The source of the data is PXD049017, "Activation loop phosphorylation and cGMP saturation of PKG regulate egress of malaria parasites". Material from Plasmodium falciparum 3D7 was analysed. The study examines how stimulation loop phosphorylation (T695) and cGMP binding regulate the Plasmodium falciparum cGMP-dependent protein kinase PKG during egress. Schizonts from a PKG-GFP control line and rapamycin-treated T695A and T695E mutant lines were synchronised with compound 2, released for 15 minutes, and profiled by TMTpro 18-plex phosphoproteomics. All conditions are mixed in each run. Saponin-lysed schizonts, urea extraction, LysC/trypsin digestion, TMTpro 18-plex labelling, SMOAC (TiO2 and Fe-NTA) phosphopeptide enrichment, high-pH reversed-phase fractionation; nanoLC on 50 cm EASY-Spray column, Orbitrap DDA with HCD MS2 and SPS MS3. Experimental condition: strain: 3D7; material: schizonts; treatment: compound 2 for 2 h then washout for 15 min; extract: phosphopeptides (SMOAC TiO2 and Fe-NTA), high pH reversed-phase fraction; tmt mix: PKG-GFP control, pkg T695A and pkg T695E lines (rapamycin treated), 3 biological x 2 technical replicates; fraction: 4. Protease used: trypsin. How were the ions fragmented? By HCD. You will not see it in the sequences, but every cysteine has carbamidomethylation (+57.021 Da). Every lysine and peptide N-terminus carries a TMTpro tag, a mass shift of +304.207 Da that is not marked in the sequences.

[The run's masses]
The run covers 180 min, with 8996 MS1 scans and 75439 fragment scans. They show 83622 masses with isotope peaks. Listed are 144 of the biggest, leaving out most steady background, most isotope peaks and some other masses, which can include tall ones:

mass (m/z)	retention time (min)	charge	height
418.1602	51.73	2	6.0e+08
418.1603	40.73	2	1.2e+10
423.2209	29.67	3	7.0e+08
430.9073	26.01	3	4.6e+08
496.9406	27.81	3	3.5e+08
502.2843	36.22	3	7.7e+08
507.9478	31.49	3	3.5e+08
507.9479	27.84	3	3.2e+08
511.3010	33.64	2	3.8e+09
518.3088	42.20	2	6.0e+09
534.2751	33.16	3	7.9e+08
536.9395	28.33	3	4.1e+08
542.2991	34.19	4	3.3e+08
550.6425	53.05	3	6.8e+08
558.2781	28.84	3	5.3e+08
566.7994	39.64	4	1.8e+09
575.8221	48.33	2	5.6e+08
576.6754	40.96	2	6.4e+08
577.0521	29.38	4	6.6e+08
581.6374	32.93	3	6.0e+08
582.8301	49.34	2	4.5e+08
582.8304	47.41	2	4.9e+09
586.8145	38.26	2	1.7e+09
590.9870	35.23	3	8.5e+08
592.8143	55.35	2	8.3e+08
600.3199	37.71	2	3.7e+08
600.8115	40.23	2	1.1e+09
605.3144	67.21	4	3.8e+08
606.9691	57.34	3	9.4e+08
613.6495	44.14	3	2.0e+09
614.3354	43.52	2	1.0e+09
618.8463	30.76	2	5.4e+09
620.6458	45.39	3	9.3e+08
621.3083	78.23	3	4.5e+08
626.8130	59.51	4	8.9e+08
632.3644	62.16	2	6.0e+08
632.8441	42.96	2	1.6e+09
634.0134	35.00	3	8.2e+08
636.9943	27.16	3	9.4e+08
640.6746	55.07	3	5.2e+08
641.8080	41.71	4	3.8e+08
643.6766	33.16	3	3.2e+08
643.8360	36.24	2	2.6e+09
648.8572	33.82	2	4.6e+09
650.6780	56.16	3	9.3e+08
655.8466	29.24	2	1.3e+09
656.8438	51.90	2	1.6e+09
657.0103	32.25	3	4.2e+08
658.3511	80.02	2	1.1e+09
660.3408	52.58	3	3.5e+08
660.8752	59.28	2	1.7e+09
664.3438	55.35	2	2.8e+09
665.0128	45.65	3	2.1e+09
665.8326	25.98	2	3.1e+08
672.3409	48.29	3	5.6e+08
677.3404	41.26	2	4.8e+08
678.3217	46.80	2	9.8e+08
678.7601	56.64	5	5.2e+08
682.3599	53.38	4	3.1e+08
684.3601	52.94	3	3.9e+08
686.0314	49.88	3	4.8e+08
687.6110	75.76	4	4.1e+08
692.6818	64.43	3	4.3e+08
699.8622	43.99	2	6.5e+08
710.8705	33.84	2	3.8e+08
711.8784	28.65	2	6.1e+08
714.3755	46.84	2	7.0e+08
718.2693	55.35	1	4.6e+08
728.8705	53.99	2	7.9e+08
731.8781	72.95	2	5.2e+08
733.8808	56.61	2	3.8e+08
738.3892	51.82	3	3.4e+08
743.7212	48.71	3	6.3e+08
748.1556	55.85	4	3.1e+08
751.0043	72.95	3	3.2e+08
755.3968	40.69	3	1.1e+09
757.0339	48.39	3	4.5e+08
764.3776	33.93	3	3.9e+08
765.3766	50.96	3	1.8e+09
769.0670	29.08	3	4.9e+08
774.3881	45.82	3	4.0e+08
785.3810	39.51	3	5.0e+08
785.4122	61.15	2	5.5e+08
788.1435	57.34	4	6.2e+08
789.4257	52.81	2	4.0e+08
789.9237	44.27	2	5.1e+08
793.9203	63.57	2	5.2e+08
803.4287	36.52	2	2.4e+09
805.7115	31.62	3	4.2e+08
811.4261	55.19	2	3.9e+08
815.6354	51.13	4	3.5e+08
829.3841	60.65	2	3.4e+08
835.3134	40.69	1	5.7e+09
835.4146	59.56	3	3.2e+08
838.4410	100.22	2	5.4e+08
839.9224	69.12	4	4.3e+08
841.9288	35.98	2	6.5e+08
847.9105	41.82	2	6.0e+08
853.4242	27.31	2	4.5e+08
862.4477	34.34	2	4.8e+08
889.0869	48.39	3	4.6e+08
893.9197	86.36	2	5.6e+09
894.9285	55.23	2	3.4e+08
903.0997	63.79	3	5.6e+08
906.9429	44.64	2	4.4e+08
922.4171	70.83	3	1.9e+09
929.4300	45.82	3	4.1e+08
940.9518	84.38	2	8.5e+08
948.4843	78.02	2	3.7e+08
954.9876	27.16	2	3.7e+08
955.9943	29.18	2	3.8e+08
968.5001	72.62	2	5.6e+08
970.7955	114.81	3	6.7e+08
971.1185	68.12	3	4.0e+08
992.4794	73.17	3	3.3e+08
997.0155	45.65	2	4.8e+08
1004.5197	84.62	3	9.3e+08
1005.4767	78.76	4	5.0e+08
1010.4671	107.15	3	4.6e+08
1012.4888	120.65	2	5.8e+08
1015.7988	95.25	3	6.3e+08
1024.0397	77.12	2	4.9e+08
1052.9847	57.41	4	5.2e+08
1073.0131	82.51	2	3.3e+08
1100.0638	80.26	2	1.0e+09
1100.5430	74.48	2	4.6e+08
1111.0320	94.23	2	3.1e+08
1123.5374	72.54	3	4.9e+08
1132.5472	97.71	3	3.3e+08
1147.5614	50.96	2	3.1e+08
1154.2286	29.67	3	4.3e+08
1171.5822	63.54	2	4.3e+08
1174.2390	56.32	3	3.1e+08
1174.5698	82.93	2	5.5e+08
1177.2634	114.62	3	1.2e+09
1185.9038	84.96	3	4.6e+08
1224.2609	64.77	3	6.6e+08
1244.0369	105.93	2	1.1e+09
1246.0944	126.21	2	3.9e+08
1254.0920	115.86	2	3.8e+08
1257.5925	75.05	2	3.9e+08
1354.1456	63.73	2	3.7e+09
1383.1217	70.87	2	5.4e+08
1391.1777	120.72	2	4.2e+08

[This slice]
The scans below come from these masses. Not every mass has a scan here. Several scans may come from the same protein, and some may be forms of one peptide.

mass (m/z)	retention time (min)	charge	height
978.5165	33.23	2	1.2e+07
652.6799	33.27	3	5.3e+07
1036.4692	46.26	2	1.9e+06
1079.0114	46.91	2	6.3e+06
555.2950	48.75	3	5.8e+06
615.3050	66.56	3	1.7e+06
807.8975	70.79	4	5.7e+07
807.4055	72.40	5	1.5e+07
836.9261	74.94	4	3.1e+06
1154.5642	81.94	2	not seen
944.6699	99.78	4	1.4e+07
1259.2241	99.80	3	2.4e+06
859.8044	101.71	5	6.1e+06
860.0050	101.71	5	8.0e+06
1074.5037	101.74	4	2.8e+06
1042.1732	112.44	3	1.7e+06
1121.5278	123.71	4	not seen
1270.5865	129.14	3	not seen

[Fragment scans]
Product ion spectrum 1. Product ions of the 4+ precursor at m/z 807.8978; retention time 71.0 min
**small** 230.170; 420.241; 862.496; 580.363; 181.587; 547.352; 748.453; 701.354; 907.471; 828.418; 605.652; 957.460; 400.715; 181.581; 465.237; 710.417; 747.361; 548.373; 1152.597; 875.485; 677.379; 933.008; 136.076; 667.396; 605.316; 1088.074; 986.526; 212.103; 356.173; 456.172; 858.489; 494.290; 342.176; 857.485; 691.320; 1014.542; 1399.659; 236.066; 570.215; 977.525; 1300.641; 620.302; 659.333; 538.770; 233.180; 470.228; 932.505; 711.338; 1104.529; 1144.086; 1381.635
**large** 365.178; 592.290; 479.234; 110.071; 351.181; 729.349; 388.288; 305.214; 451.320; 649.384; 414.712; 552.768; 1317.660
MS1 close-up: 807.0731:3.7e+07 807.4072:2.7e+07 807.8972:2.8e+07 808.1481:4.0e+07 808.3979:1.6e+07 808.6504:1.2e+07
What each peak is:
y1 +K: 451.320
y2 +E: 580.363
y3 +S(+79.97): 747.361
b1 +D: 420.241
b3 +GD: 592.290
b4 +H: 729.349
b4^2: 365.178
b5 +V: 828.418
b5^2: 414.712
b6 +E: 957.460
b6^2: 479.234
b7 +F: 1104.529
b7^2: 552.768
b9 +YN: 1381.635
b9^2: 691.320
b10^2 +K: 907.471
b10^3: 605.316
y3-H3PO4: 649.384
y4-H3PO4: 748.453
y5-H3PO4: 862.496
y6-H3PO4: 977.525
y9-H3PO4: 1317.660
y9-H3PO4^2: 659.333
y10-H3PO4^2: 875.485
y11-H3PO4^2: 932.505
b4-H2O: 711.338
b4-H2O^2: 356.173
b6-H2O^2: 470.228
a4: 701.354
int PN: 212.103
int PNED: 456.172
int NK: 547.352
int PNEDN: 570.215
int YNK: 710.417
int FYNK: 857.485
H immonium: 110.071
Y immonium: 136.076
cleaved tag: 305.214
b10^3 13C: 605.652
int FYNK 13C: 858.489
y11-H3PO4^2 13C: 933.008
Candidate peptides: {"DGDHVEFYNKPNEDNVS(+79.97)EK": "secure"}
From: Conserved oligomeric Golgi complex subunit 6, putative (PF3D7_1465100, Q8IKI7)

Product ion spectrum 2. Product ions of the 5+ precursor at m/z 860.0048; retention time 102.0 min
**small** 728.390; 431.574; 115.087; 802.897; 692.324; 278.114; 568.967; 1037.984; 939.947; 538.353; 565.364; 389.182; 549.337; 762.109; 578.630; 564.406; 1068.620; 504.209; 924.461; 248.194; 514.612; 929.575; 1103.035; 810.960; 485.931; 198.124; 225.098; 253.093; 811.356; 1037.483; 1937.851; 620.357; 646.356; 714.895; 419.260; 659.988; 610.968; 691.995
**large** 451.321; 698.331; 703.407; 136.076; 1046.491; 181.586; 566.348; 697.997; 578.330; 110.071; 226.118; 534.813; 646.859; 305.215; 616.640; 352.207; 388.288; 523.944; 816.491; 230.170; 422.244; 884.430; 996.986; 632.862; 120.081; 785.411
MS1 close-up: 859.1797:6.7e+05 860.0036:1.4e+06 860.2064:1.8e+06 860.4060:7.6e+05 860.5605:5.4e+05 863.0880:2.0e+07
What each peak is:
y1 +K: 451.321
y2 +D: 566.348
y3 +H: 703.407
y3^2: 352.207
y4 +I: 816.491
y5 +L: 929.575
b4: 1068.620
b4^2: 534.813
b5^2 +S: 578.330
b6^2 +H: 646.859
b6^3: 431.574
b7^2 +Y: 728.390
b7^3: 485.931
b8^2 +N: 785.411
b8^3: 523.944
b10^2 +YD: 924.461
b10^3: 616.640
b12^2 +ED: 1046.491
b12^3: 697.997
b13^2 +L: 1103.035
y11-H3PO4^2: 802.897
y12-H3PO4^2: 884.430
y14-H3PO4^2: 996.986
b12-H2O^2: 1037.483
b12-NH3^2: 1037.984
int PQ-CO: 198.124
int SH: 225.098
int PQ: 226.118
int HD: 253.093
int YN: 278.114
int PQY: 389.182
int PQYD: 504.209
H immonium: 110.071
F immonium: 120.081
Y immonium: 136.076
cleaved tag: 305.215
b12^3 13C: 698.331
Candidate peptides: {"SKEDSHYNYDEDLPQYDS(+79.97)NDDFLIHDK via the M+1 peak": "secure"}
From: Uncharacterized protein (PF3D7_1007500, C6S3C5)

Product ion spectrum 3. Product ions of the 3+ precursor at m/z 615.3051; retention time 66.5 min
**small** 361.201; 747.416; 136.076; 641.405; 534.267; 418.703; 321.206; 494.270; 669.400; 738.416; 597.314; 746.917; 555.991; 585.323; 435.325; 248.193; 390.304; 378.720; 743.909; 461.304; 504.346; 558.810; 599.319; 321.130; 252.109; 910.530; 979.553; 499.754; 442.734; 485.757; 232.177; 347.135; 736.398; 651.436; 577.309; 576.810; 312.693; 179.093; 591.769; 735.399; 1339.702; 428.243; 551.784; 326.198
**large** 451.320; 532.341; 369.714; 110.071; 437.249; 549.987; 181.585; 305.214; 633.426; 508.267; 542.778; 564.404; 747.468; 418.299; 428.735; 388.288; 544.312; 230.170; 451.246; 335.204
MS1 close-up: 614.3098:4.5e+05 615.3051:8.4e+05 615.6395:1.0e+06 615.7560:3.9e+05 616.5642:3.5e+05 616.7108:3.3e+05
What each peak is:
y1 +K: 451.320
y2 +I: 564.404
b1 +L: 418.299
b2 +N: 532.341
b3 +H: 669.400
b3^2: 335.204
b4^2 +S(+79.97): 418.703
y3-H3PO4: 633.426
y4-H3PO4: 747.468
y5-H3PO4: 910.530
b3-H2O^2: 326.198
b4-H3PO4: 738.416
b4-H3PO4^2: 369.714
b5-H3PO4^2: 451.246
b6-H3PO4^2: 508.267
b7-H3PO4^2: 591.769
a1: 390.304
a2: 504.346
a3: 641.405
int NH: 252.109
H immonium: 110.071
Y immonium: 136.076
cleaved tag: 305.214
Candidate peptides: {"LNHS(+79.97)YNS(+79.97)IK": "secure"}
From: Uncharacterized protein (PF3D7_1442700, Q8IL44)

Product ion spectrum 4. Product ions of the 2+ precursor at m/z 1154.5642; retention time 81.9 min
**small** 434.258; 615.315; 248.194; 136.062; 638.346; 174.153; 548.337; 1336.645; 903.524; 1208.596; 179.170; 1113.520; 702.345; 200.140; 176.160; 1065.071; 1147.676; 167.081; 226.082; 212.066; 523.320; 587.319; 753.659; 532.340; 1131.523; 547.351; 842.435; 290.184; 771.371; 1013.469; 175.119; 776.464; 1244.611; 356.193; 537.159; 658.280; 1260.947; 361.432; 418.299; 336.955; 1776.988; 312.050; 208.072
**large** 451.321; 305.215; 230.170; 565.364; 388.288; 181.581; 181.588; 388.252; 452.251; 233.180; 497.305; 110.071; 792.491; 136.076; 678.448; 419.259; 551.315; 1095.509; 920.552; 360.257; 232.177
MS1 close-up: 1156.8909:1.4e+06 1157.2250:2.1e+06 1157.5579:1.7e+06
What each peak is:
y1 +K: 451.321
y2 +N: 565.364
y3 +I: 678.448
y4 +N: 792.491
y5 +Q: 920.552
y7 +NI: 1147.676
b1 +M(+15.99): 452.251
b2 +Y: 615.315
b3 +S: 702.345
y2-H2O: 547.351
y2-NH3: 548.337
y5-NH3: 903.524
b2-CH4SO: 551.315
b3-CH4SO: 638.346
b4-H3PO4: 771.371
a2: 587.319
int NIQ: 356.193
Y immonium: 136.076
cleaved tag: 305.215
Candidate peptides: {"M(+15.99)YSS(+79.97)YENIQNINK": "probable", "M(+15.99)YSSY(+79.97)ENIQNINK": "outside chance"}
Localization is not certain.
From: Uncharacterized protein PF3D7_0207100 (PF3D7_0207100, O96160)

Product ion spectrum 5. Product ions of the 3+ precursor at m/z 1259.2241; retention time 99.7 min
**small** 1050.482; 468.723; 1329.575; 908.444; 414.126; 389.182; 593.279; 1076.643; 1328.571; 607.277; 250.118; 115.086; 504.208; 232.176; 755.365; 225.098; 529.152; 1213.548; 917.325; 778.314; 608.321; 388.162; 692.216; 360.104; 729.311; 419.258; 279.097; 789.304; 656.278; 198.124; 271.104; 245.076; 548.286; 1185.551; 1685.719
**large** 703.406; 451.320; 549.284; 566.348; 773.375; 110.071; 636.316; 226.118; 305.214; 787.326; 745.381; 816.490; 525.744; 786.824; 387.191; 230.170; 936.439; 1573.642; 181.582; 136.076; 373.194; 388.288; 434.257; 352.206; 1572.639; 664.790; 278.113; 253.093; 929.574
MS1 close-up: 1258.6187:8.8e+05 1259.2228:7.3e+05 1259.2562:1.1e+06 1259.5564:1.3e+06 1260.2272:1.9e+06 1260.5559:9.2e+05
What each peak is:
y1 +K: 451.320
y2 +D: 566.348
y3 +H: 703.406
y3^2: 352.206
y4 +I: 816.490
y5 +L: 929.574
y6 +F: 1076.643
b1 +E: 434.257
b2 +D: 549.284
b3 +S: 636.316
b4 +H: 773.375
b4^2: 387.191
b5 +Y: 936.439
b5^2: 468.723
b6 +N: 1050.482
b6^2: 525.744
b7 +Y: 1213.548
b7^2: 607.277
b8 +D: 1328.571
b8^2: 664.790
b9^2 +E: 729.311
b10 +D: 1572.639
b10^2: 786.824
b11 +L: 1685.719
y10-H3PO4^2: 745.381
b4-H2O: 755.365
b8-NH3^2: 656.278
b10-NH3^2: 778.314
a3: 608.321
a5: 908.444
a7: 1185.551
int PQ-CO: 198.124
int SH: 225.098
int PQ: 226.118
int DE: 245.076
int YN-CO: 250.118
int HD: 253.093
int YN: 278.113
int YD: 279.097
int DED: 360.104
int SHY: 388.162
int PQY: 389.182
int PQYD: 504.208
H immonium: 110.071
Y immonium: 136.076
cleaved tag: 305.214
b10^2 13C: 787.326
b8 13C: 1329.575
b10 13C: 1573.642
Candidate peptides: {"EDSHYNYDEDLPQYDS(+79.97)NDDFLIHDK": "secure"}
From: Uncharacterized protein (PF3D7_1007500, C6S3C5)

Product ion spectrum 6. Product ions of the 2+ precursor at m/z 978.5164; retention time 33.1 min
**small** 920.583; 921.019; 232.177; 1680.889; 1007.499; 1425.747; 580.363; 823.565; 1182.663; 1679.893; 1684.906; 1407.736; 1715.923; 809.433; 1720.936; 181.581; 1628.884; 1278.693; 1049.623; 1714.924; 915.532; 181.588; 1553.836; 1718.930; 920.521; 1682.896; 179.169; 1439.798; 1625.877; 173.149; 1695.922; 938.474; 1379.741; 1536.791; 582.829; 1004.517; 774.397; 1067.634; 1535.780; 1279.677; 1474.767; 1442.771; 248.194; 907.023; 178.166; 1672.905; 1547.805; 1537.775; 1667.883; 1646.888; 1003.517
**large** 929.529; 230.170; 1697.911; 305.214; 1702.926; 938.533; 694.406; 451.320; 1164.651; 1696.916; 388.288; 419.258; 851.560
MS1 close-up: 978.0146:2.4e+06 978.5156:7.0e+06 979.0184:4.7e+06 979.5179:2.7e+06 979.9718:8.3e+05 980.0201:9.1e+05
What each peak is:
y1 +K: 451.320
y2 +E: 580.363
y3 +N: 694.406
y4 +D: 809.433
y5 +E: 938.474
y7 +KS(+79.97): 1537.775
b1 +N: 419.258
b2 +K: 851.560
y6-H3PO4: 1007.499
y7-H3PO4: 1439.798
b3-H3PO4: 920.583
b4-H3PO4: 1049.623
b5-H3PO4: 1164.651
b5-H3PO4^2: 582.829
b6-H3PO4: 1278.693
b7-H3PO4: 1407.736
a2: 823.565
parent-H3PO4^2: 929.529
cleaved tag: 305.214
Candidate peptides: {"NKS(+79.97)EDNEK": "secure"}
From: Uncharacterized protein (PF3D7_0212400, O96204)

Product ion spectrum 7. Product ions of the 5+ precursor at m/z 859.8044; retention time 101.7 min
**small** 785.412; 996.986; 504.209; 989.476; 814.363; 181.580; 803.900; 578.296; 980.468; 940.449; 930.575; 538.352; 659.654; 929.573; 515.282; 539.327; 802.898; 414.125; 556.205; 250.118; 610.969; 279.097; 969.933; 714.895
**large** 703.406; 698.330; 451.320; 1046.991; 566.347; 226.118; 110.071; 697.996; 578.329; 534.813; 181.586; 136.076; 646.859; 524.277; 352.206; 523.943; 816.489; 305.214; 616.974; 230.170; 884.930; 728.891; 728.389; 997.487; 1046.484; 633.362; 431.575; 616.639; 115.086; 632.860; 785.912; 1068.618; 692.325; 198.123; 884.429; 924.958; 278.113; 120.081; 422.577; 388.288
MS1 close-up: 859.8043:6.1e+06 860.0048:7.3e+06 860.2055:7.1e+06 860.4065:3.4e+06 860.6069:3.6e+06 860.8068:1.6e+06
Compared with scan 5, the neutral mass is about 519.34 Da heavier. Shared peaks include scan 5's y1, y2, y3, y3^2, y4 and y5. Moved by the same mass, divided by the ion's charge: that scan's b2 to 1068.618 (b4 here), b4^2 to 646.859 (b6^2 here), b5^2 to 728.389 (b7^2 here), b6^2 to 785.412 (b8^2 here), b10^2 to 1046.484 (b12^2 here).
What each peak is:
y1 +K: 451.320
y2 +D: 566.347
y3 +H: 703.406
y3^2: 352.206
y4 +I: 816.489
y5 +L: 929.573
b4: 1068.618
b4^2: 534.813
b5^2 +S: 578.329
b6^2 +H: 646.859
b6^3: 431.575
b7^2 +Y: 728.389
b8^2 +N: 785.412
b8^3: 523.943
b9^3 +Y: 578.296
b10^3 +D: 616.639
b11^3 +E: 659.654
b12^2 +D: 1046.484
b12^3: 697.996
y11-H3PO4^2: 802.898
y12-H3PO4^2: 884.429
y14-H3PO4^2: 996.986
b11-NH3^2: 980.468
int PQ-CO: 198.123
int PQ: 226.118
int YN-CO: 250.118
int YN: 278.113
int YD: 279.097
int PQYD: 504.209
int YNYD: 556.205
H immonium: 110.071
F immonium: 120.081
Y immonium: 136.076
cleaved tag: 305.214
b8^3 13C: 524.277
b10^3 13C: 616.974
b12^3 13C: 698.330
b7^2 13C: 728.891
b8^2 13C: 785.912
y12-H3PO4^2 13C: 884.930
y5 13C: 930.575
y14-H3PO4^2 13C: 997.487
Candidate peptides: {"SKEDSHYNYDEDLPQYDS(+79.97)NDDFLIHDK": "probable"}
From: Uncharacterized protein (PF3D7_1007500, C6S3C5)

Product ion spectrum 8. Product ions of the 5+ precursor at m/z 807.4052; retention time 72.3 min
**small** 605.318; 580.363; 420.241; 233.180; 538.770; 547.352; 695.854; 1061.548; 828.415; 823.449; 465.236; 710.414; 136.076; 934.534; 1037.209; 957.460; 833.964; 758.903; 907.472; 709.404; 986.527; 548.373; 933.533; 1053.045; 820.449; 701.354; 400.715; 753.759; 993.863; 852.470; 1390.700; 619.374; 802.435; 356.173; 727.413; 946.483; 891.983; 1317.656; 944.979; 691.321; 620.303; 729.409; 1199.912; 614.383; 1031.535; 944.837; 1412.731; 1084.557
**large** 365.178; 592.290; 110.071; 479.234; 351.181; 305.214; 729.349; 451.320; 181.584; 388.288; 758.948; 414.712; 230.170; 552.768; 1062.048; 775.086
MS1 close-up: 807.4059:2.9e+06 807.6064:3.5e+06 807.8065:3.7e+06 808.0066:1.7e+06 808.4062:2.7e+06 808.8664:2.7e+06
Against scan 1, this peptide measures about 804.43 Da heavier. Recurring here: scan 1's b6, b6^2, b7^2, b9^2, b10^2, b10^3, y1 and y2.
What each peak is:
y1 +K: 451.320
y2 +E: 580.363
y3 +E: 709.404
y4 +N: 823.449
b1 +D: 420.241
b3 +GD: 592.290
b4 +H: 729.349
b4^2: 365.178
b5 +V: 828.415
b5^2: 414.712
b6 +E: 957.460
b6^2: 479.234
b7^2 +F: 552.768
b9^2 +YN: 691.321
b10^2 +K: 907.472
b10^3: 605.318
y5-H2O^2: 619.374
y7-H3PO4^2: 727.413
y9-H3PO4^2: 833.964
y13-H3PO4^2: 1061.548
b4-H2O^2: 356.173
a4: 701.354
int NK: 547.352
int YNK: 710.414
H immonium: 110.071
Y immonium: 136.076
cleaved tag: 305.214
y13-H3PO4^2 13C: 1062.048
Candidate peptides: {"DGDHVEFYNKPNEDNVS(+79.97)EKNEEK": "secure"}
From: Conserved oligomeric Golgi complex subunit 6, putative (PF3D7_1465100, Q8IKI7)

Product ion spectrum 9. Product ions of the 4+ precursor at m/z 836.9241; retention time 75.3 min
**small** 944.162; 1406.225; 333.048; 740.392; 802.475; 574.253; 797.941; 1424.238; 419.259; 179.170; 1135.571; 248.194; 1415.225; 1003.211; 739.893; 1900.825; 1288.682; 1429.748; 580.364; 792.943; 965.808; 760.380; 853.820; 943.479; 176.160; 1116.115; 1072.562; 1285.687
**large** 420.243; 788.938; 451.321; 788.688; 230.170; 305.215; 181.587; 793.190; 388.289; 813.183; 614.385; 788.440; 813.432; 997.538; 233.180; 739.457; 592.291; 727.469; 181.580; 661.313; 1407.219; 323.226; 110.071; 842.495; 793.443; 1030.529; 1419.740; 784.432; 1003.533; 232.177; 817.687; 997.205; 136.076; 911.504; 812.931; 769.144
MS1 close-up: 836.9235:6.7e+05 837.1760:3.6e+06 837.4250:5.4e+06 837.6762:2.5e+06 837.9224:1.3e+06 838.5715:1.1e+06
What each peak is: none
Candidate peptides: not identified

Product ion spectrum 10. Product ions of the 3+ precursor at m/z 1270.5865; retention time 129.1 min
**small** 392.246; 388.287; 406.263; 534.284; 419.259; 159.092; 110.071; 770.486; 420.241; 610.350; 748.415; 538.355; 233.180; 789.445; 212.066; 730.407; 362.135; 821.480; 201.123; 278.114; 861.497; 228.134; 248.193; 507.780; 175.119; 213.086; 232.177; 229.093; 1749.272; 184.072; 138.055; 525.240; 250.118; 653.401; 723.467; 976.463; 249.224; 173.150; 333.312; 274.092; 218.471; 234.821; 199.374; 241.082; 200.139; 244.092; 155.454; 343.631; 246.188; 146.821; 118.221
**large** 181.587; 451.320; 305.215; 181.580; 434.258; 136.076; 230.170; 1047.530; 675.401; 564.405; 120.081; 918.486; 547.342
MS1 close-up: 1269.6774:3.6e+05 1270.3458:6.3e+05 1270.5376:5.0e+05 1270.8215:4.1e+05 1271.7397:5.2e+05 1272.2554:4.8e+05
What each peak is:
y1 +K: 451.320
y3 +RY: 770.486
y5^2 +ED: 507.780
b1 +E: 434.258
b2 +L: 547.342
b3 +Q: 675.401
b4 +N: 789.445
b5 +E: 918.486
b6 +E: 1047.530
a1: 406.263
F immonium: 120.081
Y immonium: 136.076
cleaved tag: 305.215
Candidate peptides: {"ELQNEEYNLDVS(+79.97)NLNNMFEDEDRYK": "uncertain", "ELQNEEY(+79.97)NLDVSNLNNMFEDEDRYK": "outside chance"}
Localization is not certain.
From: Uncharacterized protein (PF3D7_0212400, O96204)

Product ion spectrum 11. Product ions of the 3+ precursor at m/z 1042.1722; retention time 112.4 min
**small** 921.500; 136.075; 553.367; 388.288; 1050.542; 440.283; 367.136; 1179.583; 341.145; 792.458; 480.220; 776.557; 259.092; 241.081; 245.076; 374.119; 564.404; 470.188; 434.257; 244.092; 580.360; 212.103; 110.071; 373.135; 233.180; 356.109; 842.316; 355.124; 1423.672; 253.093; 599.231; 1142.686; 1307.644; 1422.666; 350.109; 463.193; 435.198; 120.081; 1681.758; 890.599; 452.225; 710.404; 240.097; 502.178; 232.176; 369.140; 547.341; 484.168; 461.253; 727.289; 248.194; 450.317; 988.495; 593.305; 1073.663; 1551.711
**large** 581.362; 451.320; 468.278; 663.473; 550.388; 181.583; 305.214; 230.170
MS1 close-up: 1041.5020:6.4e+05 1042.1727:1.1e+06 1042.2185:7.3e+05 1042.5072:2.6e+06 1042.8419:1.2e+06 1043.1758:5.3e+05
What each peak is:
y1 +K: 451.320
y2 +V: 550.388
y3 +L: 663.473
y4 +I: 776.557
y5 +N: 890.599
b1 +Y: 468.278
b2 +I: 581.362
b4 +PN: 792.458
b5 +E: 921.500
b6 +E: 1050.542
b7 +E: 1179.583
b8 +Q: 1307.644
b9 +D: 1422.666
b10 +E: 1551.711
y7-H3PO4: 1073.663
a1: 440.283
a2: 553.367
int PN: 212.103
int EE-H2O: 241.081
int NE: 244.092
int DE: 245.076
int EE: 259.092
int PNE: 341.145
int NEE-H2O: 355.124
int DEE-H2O: 356.109
int NEE: 373.135
int DEE: 374.119
int PNEE: 470.188
int NEEE: 502.178
int PNEEE: 599.231
int PNEEEQ: 727.289
Y immonium: 136.075
cleaved tag: 305.214
b9 13C: 1423.672
Candidate peptides: {"YIPNEEEQDEELCS(+79.97)NNILVK": "secure"}
From: Uncharacterized protein PF3D7_0207100 (PF3D7_0207100, O96160)

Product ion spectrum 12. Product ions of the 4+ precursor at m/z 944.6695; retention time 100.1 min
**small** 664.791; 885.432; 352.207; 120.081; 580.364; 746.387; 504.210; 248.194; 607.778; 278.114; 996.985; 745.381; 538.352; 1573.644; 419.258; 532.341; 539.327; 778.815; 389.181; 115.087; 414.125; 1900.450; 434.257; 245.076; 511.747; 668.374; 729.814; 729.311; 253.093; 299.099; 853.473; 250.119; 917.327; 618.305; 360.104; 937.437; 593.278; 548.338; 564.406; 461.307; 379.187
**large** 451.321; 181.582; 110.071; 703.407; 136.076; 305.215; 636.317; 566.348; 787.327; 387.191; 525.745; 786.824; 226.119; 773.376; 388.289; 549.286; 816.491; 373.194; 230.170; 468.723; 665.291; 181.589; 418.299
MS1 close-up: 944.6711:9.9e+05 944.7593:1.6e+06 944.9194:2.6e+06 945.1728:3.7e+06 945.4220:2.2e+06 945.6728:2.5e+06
Same neutral mass as scan 5, in a different charge state and at about the same time. Recurring here: that scan's b8^2, b9^2, b10^2, y1, y2, y3, y3^2 and y4.
What each peak is:
y1 +K: 451.321
y2 +D: 566.348
y3 +H: 703.407
y3^2: 352.207
y4 +I: 816.491
b1 +E: 434.257
b2 +D: 549.286
b3 +S: 636.317
b4 +H: 773.376
b4^2: 387.191
b5^2 +Y: 468.723
b6^2 +N: 525.745
b8^2 +YD: 664.791
b9^2 +E: 729.311
b10^2 +D: 786.824
y2-H2O: 548.338
y10-H3PO4^2: 745.381
y14-H3PO4^2: 996.985
b3-H2O: 618.305
int PQ: 226.119
int DE: 245.076
int YN-CO: 250.119
int HD: 253.093
int YN: 278.114
int DED: 360.104
int PQY: 389.181
int PQYD: 504.210
H immonium: 110.071
F immonium: 120.081
Y immonium: 136.076
cleaved tag: 305.215
b8^2 13C: 665.291
b9^2 13C: 729.814
b10^2 13C: 787.327
Candidate peptides: {"EDSHYNYDEDLPQYDS(+79.97)NDDFLIHDK": "probable", "EDSHYNYDEDLPQY(+79.97)DSNDDFLIHDK": "outside chance"}
Localization is not certain.
From: Uncharacterized protein (PF3D7_1007500, C6S3C5)

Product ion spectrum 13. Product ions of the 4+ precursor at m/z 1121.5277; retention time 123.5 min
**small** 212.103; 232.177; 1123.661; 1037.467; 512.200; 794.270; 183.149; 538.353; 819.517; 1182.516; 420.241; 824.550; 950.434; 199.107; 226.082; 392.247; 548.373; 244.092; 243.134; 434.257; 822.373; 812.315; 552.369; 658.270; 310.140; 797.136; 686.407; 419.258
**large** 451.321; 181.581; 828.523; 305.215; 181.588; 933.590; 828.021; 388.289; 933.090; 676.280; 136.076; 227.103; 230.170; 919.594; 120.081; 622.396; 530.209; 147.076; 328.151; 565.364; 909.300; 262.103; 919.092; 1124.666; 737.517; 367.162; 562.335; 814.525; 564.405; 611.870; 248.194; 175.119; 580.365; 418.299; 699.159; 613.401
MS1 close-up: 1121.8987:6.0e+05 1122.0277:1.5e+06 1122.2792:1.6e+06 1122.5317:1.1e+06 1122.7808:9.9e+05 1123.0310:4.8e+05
What each peak is: none
Candidate peptides: unassigned

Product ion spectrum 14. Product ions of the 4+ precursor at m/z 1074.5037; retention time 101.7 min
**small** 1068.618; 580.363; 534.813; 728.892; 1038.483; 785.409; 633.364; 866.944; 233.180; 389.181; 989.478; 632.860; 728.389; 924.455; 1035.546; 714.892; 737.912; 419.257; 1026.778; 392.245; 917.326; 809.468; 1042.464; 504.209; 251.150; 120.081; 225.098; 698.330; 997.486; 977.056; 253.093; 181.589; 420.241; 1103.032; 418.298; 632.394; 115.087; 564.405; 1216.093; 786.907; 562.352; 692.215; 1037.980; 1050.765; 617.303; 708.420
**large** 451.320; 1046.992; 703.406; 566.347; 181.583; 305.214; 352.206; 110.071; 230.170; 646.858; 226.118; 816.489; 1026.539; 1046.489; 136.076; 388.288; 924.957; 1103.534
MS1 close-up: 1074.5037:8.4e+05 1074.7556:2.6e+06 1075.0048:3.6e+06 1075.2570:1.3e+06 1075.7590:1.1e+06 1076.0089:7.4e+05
The same neutral mass as scan 7, at another charge and at about the same time. Recurring here: scan 7's b7^2, b8^2, b12^2, y1, y2, y3, y3^2 and y4.
What each peak is:
y1 +K: 451.320
y2 +D: 566.347
y3 +H: 703.406
y3^2: 352.206
y4 +I: 816.489
b1 +S: 392.245
b4 +KED: 1068.618
b4^2: 534.813
b6^2 +SH: 646.858
b7^2 +Y: 728.389
b8^2 +N: 785.409
b9^2 +Y: 866.944
b10^2 +D: 924.455
b12^2 +ED: 1046.489
b13^2 +L: 1103.032
b12-NH3^2: 1037.980
int SH: 225.098
int PQ: 226.118
int IH: 251.150
int HD: 253.093
int PQY: 389.181
int PQYD: 504.209
int KE: 562.352
H immonium: 110.071
F immonium: 120.081
Y immonium: 136.076
cleaved tag: 305.214
b7^2 13C: 728.892
b10^2 13C: 924.957
b12-NH3^2 13C: 1038.483
b13^2 13C: 1103.534
Candidate peptides: {"SKEDSHYNYDEDLPQYDS(+79.97)NDDFLIHDK": "favoured", "SKEDSHYNYDEDLPQY(+79.97)DSNDDFLIHDK": "outside chance"}
Localization is not certain.
From: Uncharacterized protein (PF3D7_1007500, C6S3C5)

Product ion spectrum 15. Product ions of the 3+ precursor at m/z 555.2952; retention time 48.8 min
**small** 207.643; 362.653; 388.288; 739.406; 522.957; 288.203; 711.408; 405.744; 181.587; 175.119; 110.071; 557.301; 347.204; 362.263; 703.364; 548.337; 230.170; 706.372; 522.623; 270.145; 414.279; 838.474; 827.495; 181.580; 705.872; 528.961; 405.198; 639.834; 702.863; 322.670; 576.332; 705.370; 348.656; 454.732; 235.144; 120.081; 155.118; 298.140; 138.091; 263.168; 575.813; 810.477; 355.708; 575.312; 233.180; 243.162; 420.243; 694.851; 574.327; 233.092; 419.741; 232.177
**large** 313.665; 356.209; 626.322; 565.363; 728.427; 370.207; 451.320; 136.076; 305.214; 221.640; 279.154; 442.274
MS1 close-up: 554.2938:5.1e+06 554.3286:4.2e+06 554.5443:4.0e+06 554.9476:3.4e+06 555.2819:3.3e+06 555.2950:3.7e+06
What each peak is:
y1 +K: 451.320
y2 +N: 565.363
y3 +Y: 728.427
y4 +V: 827.495
b1 +H: 442.274
b1^2: 221.640
b2 +D: 557.301
b2^2: 279.154
b3^2 +S(+79.97): 362.653
y2-NH3: 548.337
b3-H3PO4: 626.322
b3-H3PO4^2: 313.665
b4-H3PO4: 739.406
b4-H3PO4^2: 370.207
b5-H3PO4: 838.474
b5-H3PO4^2: 419.741
a1: 414.279
H immonium: 110.071
Y immonium: 136.076
cleaved tag: 305.214
Candidate peptides: {"HDS(+79.97)IVYNK": "secure"}
From: Uncharacterized protein (PF3D7_0212400, O96204)

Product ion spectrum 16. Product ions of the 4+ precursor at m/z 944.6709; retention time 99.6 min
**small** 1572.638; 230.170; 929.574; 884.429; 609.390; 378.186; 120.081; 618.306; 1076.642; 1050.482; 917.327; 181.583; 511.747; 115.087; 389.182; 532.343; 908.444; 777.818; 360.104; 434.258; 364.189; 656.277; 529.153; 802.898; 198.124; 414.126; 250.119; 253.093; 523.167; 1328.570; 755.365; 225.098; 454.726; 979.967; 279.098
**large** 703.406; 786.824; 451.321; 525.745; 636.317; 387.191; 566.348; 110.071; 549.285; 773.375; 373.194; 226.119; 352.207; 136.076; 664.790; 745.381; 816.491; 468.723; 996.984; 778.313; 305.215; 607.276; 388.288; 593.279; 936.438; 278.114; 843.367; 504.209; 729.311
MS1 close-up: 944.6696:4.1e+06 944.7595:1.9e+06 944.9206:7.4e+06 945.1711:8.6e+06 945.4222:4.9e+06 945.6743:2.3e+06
The same neutral mass as scan 5, at another charge and at about the same time. Recurring here: scan 5's b10^2, y1, y2, y3, y3^2, y4, y5 and y6.
What each peak is:
y1 +K: 451.321
y2 +D: 566.348
y3 +H: 703.406
y3^2: 352.207
y4 +I: 816.491
y5 +L: 929.574
y6 +F: 1076.642
b1 +E: 434.258
b2 +D: 549.285
b3 +S: 636.317
b4 +H: 773.375
b4^2: 387.191
b5 +Y: 936.438
b5^2: 468.723
b6 +N: 1050.482
b6^2: 525.745
b7^2 +Y: 607.276
b8 +D: 1328.570
b8^2: 664.790
b9^2 +E: 729.311
b10 +D: 1572.638
b10^2: 786.824
b11^2 +L: 843.367
y10-H3PO4^2: 745.381
y11-H3PO4^2: 802.898
y12-H3PO4^2: 884.429
y14-H3PO4^2: 996.984
b3-H2O: 618.306
b4-H2O: 755.365
b4-H2O^2: 378.186
b8-NH3^2: 656.277
b10-H2O^2: 777.818
b10-NH3^2: 778.313
a5: 908.444
int PQ-CO: 198.124
int SH: 225.098
int PQ: 226.119
int YN-CO: 250.119
int HD: 253.093
int YN: 278.114
int YD: 279.098
int DED: 360.104
int PQY: 389.182
int PQYD: 504.209
int YDED: 523.167
H immonium: 110.071
F immonium: 120.081
Y immonium: 136.076
cleaved tag: 305.215
Candidate peptides: {"EDSHYNYDEDLPQYDS(+79.97)NDDFLIHDK": "secure"}
From: Uncharacterized protein (PF3D7_1007500, C6S3C5)

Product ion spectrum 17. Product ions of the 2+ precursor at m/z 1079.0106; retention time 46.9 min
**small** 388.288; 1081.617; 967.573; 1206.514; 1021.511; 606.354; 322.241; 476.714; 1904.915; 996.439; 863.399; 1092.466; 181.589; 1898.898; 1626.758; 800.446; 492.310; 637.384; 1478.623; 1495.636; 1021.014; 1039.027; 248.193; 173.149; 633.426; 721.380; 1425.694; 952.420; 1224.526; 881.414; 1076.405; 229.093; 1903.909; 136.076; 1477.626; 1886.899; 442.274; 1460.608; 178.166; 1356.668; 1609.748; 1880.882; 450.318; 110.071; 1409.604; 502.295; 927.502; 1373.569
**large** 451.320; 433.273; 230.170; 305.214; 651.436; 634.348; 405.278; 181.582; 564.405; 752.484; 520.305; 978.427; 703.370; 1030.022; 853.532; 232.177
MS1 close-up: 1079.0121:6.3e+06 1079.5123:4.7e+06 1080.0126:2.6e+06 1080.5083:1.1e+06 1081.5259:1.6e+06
What each peak is:
y1 +K: 451.320
y2 +L: 564.405
y3 +S: 651.436
y4 +T: 752.484
y5 +T: 853.532
y6 +N: 967.573
y7 +N: 1081.617
y9 +CD: 1356.668
b1 +Q: 433.273
b2 +S: 520.305
b3 +N: 634.348
b6 +S(+79.97)CD: 1076.405
y3-H2O: 633.426
y10-H3PO4: 1425.694
y12-H3PO4: 1626.758
b2-H2O: 502.295
b4-H3PO4: 703.370
b5-H3PO4: 863.399
b6-H3PO4: 978.427
b7-H3PO4: 1092.466
b8-H3PO4: 1206.514
b11-H3PO4: 1495.636
a1: 405.278
a2: 492.310
a3: 606.354
parent-H3PO4^2: 1030.022
int NN: 229.093
cleaved tag: 305.214
Candidate peptides: {"QSNS(+79.97)CDNNTTSLK": "secure"}
From: Aurora kinase (PF3D7_0309200, O77328)

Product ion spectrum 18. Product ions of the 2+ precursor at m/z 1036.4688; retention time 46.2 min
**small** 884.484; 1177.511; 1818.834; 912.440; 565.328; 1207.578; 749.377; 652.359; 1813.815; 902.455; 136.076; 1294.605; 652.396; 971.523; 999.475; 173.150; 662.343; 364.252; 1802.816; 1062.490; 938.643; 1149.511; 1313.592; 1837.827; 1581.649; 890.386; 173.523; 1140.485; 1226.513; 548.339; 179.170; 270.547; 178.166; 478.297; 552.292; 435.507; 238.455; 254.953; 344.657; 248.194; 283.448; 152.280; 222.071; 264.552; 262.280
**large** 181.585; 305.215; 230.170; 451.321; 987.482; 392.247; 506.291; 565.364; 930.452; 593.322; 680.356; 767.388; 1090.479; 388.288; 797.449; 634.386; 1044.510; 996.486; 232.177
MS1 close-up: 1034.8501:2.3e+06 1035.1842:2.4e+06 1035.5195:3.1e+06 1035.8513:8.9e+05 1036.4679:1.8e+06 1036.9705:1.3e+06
What each peak is:
y1 +K: 451.321
y2 +N: 565.364
b1 +S: 392.247
b2 +N: 506.291
b3 +S: 593.322
b4 +S: 680.356
b5 +S: 767.388
b6 +Y: 930.452
b7 +C: 1090.479
b8 +S: 1177.511
y2-NH3: 548.339
y3-H3PO4: 634.386
y4-H3PO4: 797.449
y5-H3PO4: 884.484
y6-H3PO4: 1044.510
y7-H3PO4: 1207.578
y8-H3PO4: 1294.605
b4-H2O: 662.343
b5-H2O: 749.377
b6-H2O: 912.440
a1: 364.252
a2: 478.297
a3: 565.328
a4: 652.359
a6: 902.455
a7: 1062.490
a8: 1149.511
parent-H3PO4^2: 987.482
Y immonium: 136.076
cleaved tag: 305.215
Candidate peptides: {"SNSSSYCSYS(+79.97)NK": "secure"}
From: Uncharacterized protein PF3D7_0207100 (PF3D7_0207100, O96160)

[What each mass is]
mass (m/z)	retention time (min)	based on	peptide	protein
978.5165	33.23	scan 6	NKS(+79.97)EDNEK	Uncharacterized protein (O96204)
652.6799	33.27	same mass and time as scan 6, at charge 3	NKS(+79.97)EDNEK	Uncharacterized protein (O96204)
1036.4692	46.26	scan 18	SNSSSYCSYS(+79.97)NK	PF3D7_0207100
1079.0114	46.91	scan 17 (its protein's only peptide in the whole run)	QSNS(+79.97)CDNNTTSLK	Aurora kinase (O77328) (rests on one peptide)
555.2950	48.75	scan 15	HDS(+79.97)IVYNK	Uncharacterized protein (O96204)
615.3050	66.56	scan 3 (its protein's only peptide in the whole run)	LNHS(+79.97)YNS(+79.97)IK	Uncharacterized protein (Q8IL44) (rests on one peptide)
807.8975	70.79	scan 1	DGDHVEFYNKPNEDNVS(+79.97)EK	Conserved oligomeric Golgi complex subunit 6, putative (Q8IKI7)
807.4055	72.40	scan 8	DGDHVEFYNKPNEDNVS(+79.97)EKNEEK	Conserved oligomeric Golgi complex subunit 6, putative (Q8IKI7)
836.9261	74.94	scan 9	no label	-
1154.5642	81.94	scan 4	M(+15.99)YSS(+79.97)YENIQNINK (site uncertain)	PF3D7_0207100
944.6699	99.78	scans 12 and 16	EDSHYNYDEDLPQYDS(+79.97)NDDFLIHDK	Uncharacterized protein (C6S3C5)
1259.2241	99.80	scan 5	EDSHYNYDEDLPQYDS(+79.97)NDDFLIHDK	Uncharacterized protein (C6S3C5)
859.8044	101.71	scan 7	SKEDSHYNYDEDLPQYDS(+79.97)NDDFLIHDK	Uncharacterized protein (C6S3C5)
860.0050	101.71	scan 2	SKEDSHYNYDEDLPQYDS(+79.97)NDDFLIHDK via the M+1 peak	Uncharacterized protein (C6S3C5)
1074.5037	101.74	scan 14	SKEDSHYNYDEDLPQYDS(+79.97)NDDFLIHDK (site uncertain)	Uncharacterized protein (C6S3C5)
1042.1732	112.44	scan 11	YIPNEEEQDEELCS(+79.97)NNILVK	PF3D7_0207100
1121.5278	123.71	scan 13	no label	-
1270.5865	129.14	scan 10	ELQNEEYNLDVS(+79.97)NLNNMFEDEDRYK (site uncertain)	Uncharacterized protein (O96204)

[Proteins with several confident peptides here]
- Scans 1 and 8: 2 peptides of Conserved oligomeric Golgi complex subunit 6, putative (PF3D7_1465100, Q8IKI7). These scans cover residues 561-583 of its 867 residues.
- Scans 2, 5, 7, 12, 14 and 16: 2 peptides of Uncharacterized protein (PF3D7_1007500, C6S3C5). These scans cover residues 31-57 of its 108 residues.
- Scans 4, 11 and 18: 3 peptides of Uncharacterized protein PF3D7_0207100 (PF3D7_0207100, O96160). These scans cover residues 229-240, 838-857 and 901-913 of its 1745 residues.
- Scans 6, 10 and 15: 3 peptides of Uncharacterized protein (PF3D7_0212400, O96204). These scans cover residues 487-511, 2696-2703 and 3179-3186 of its 4091 residues.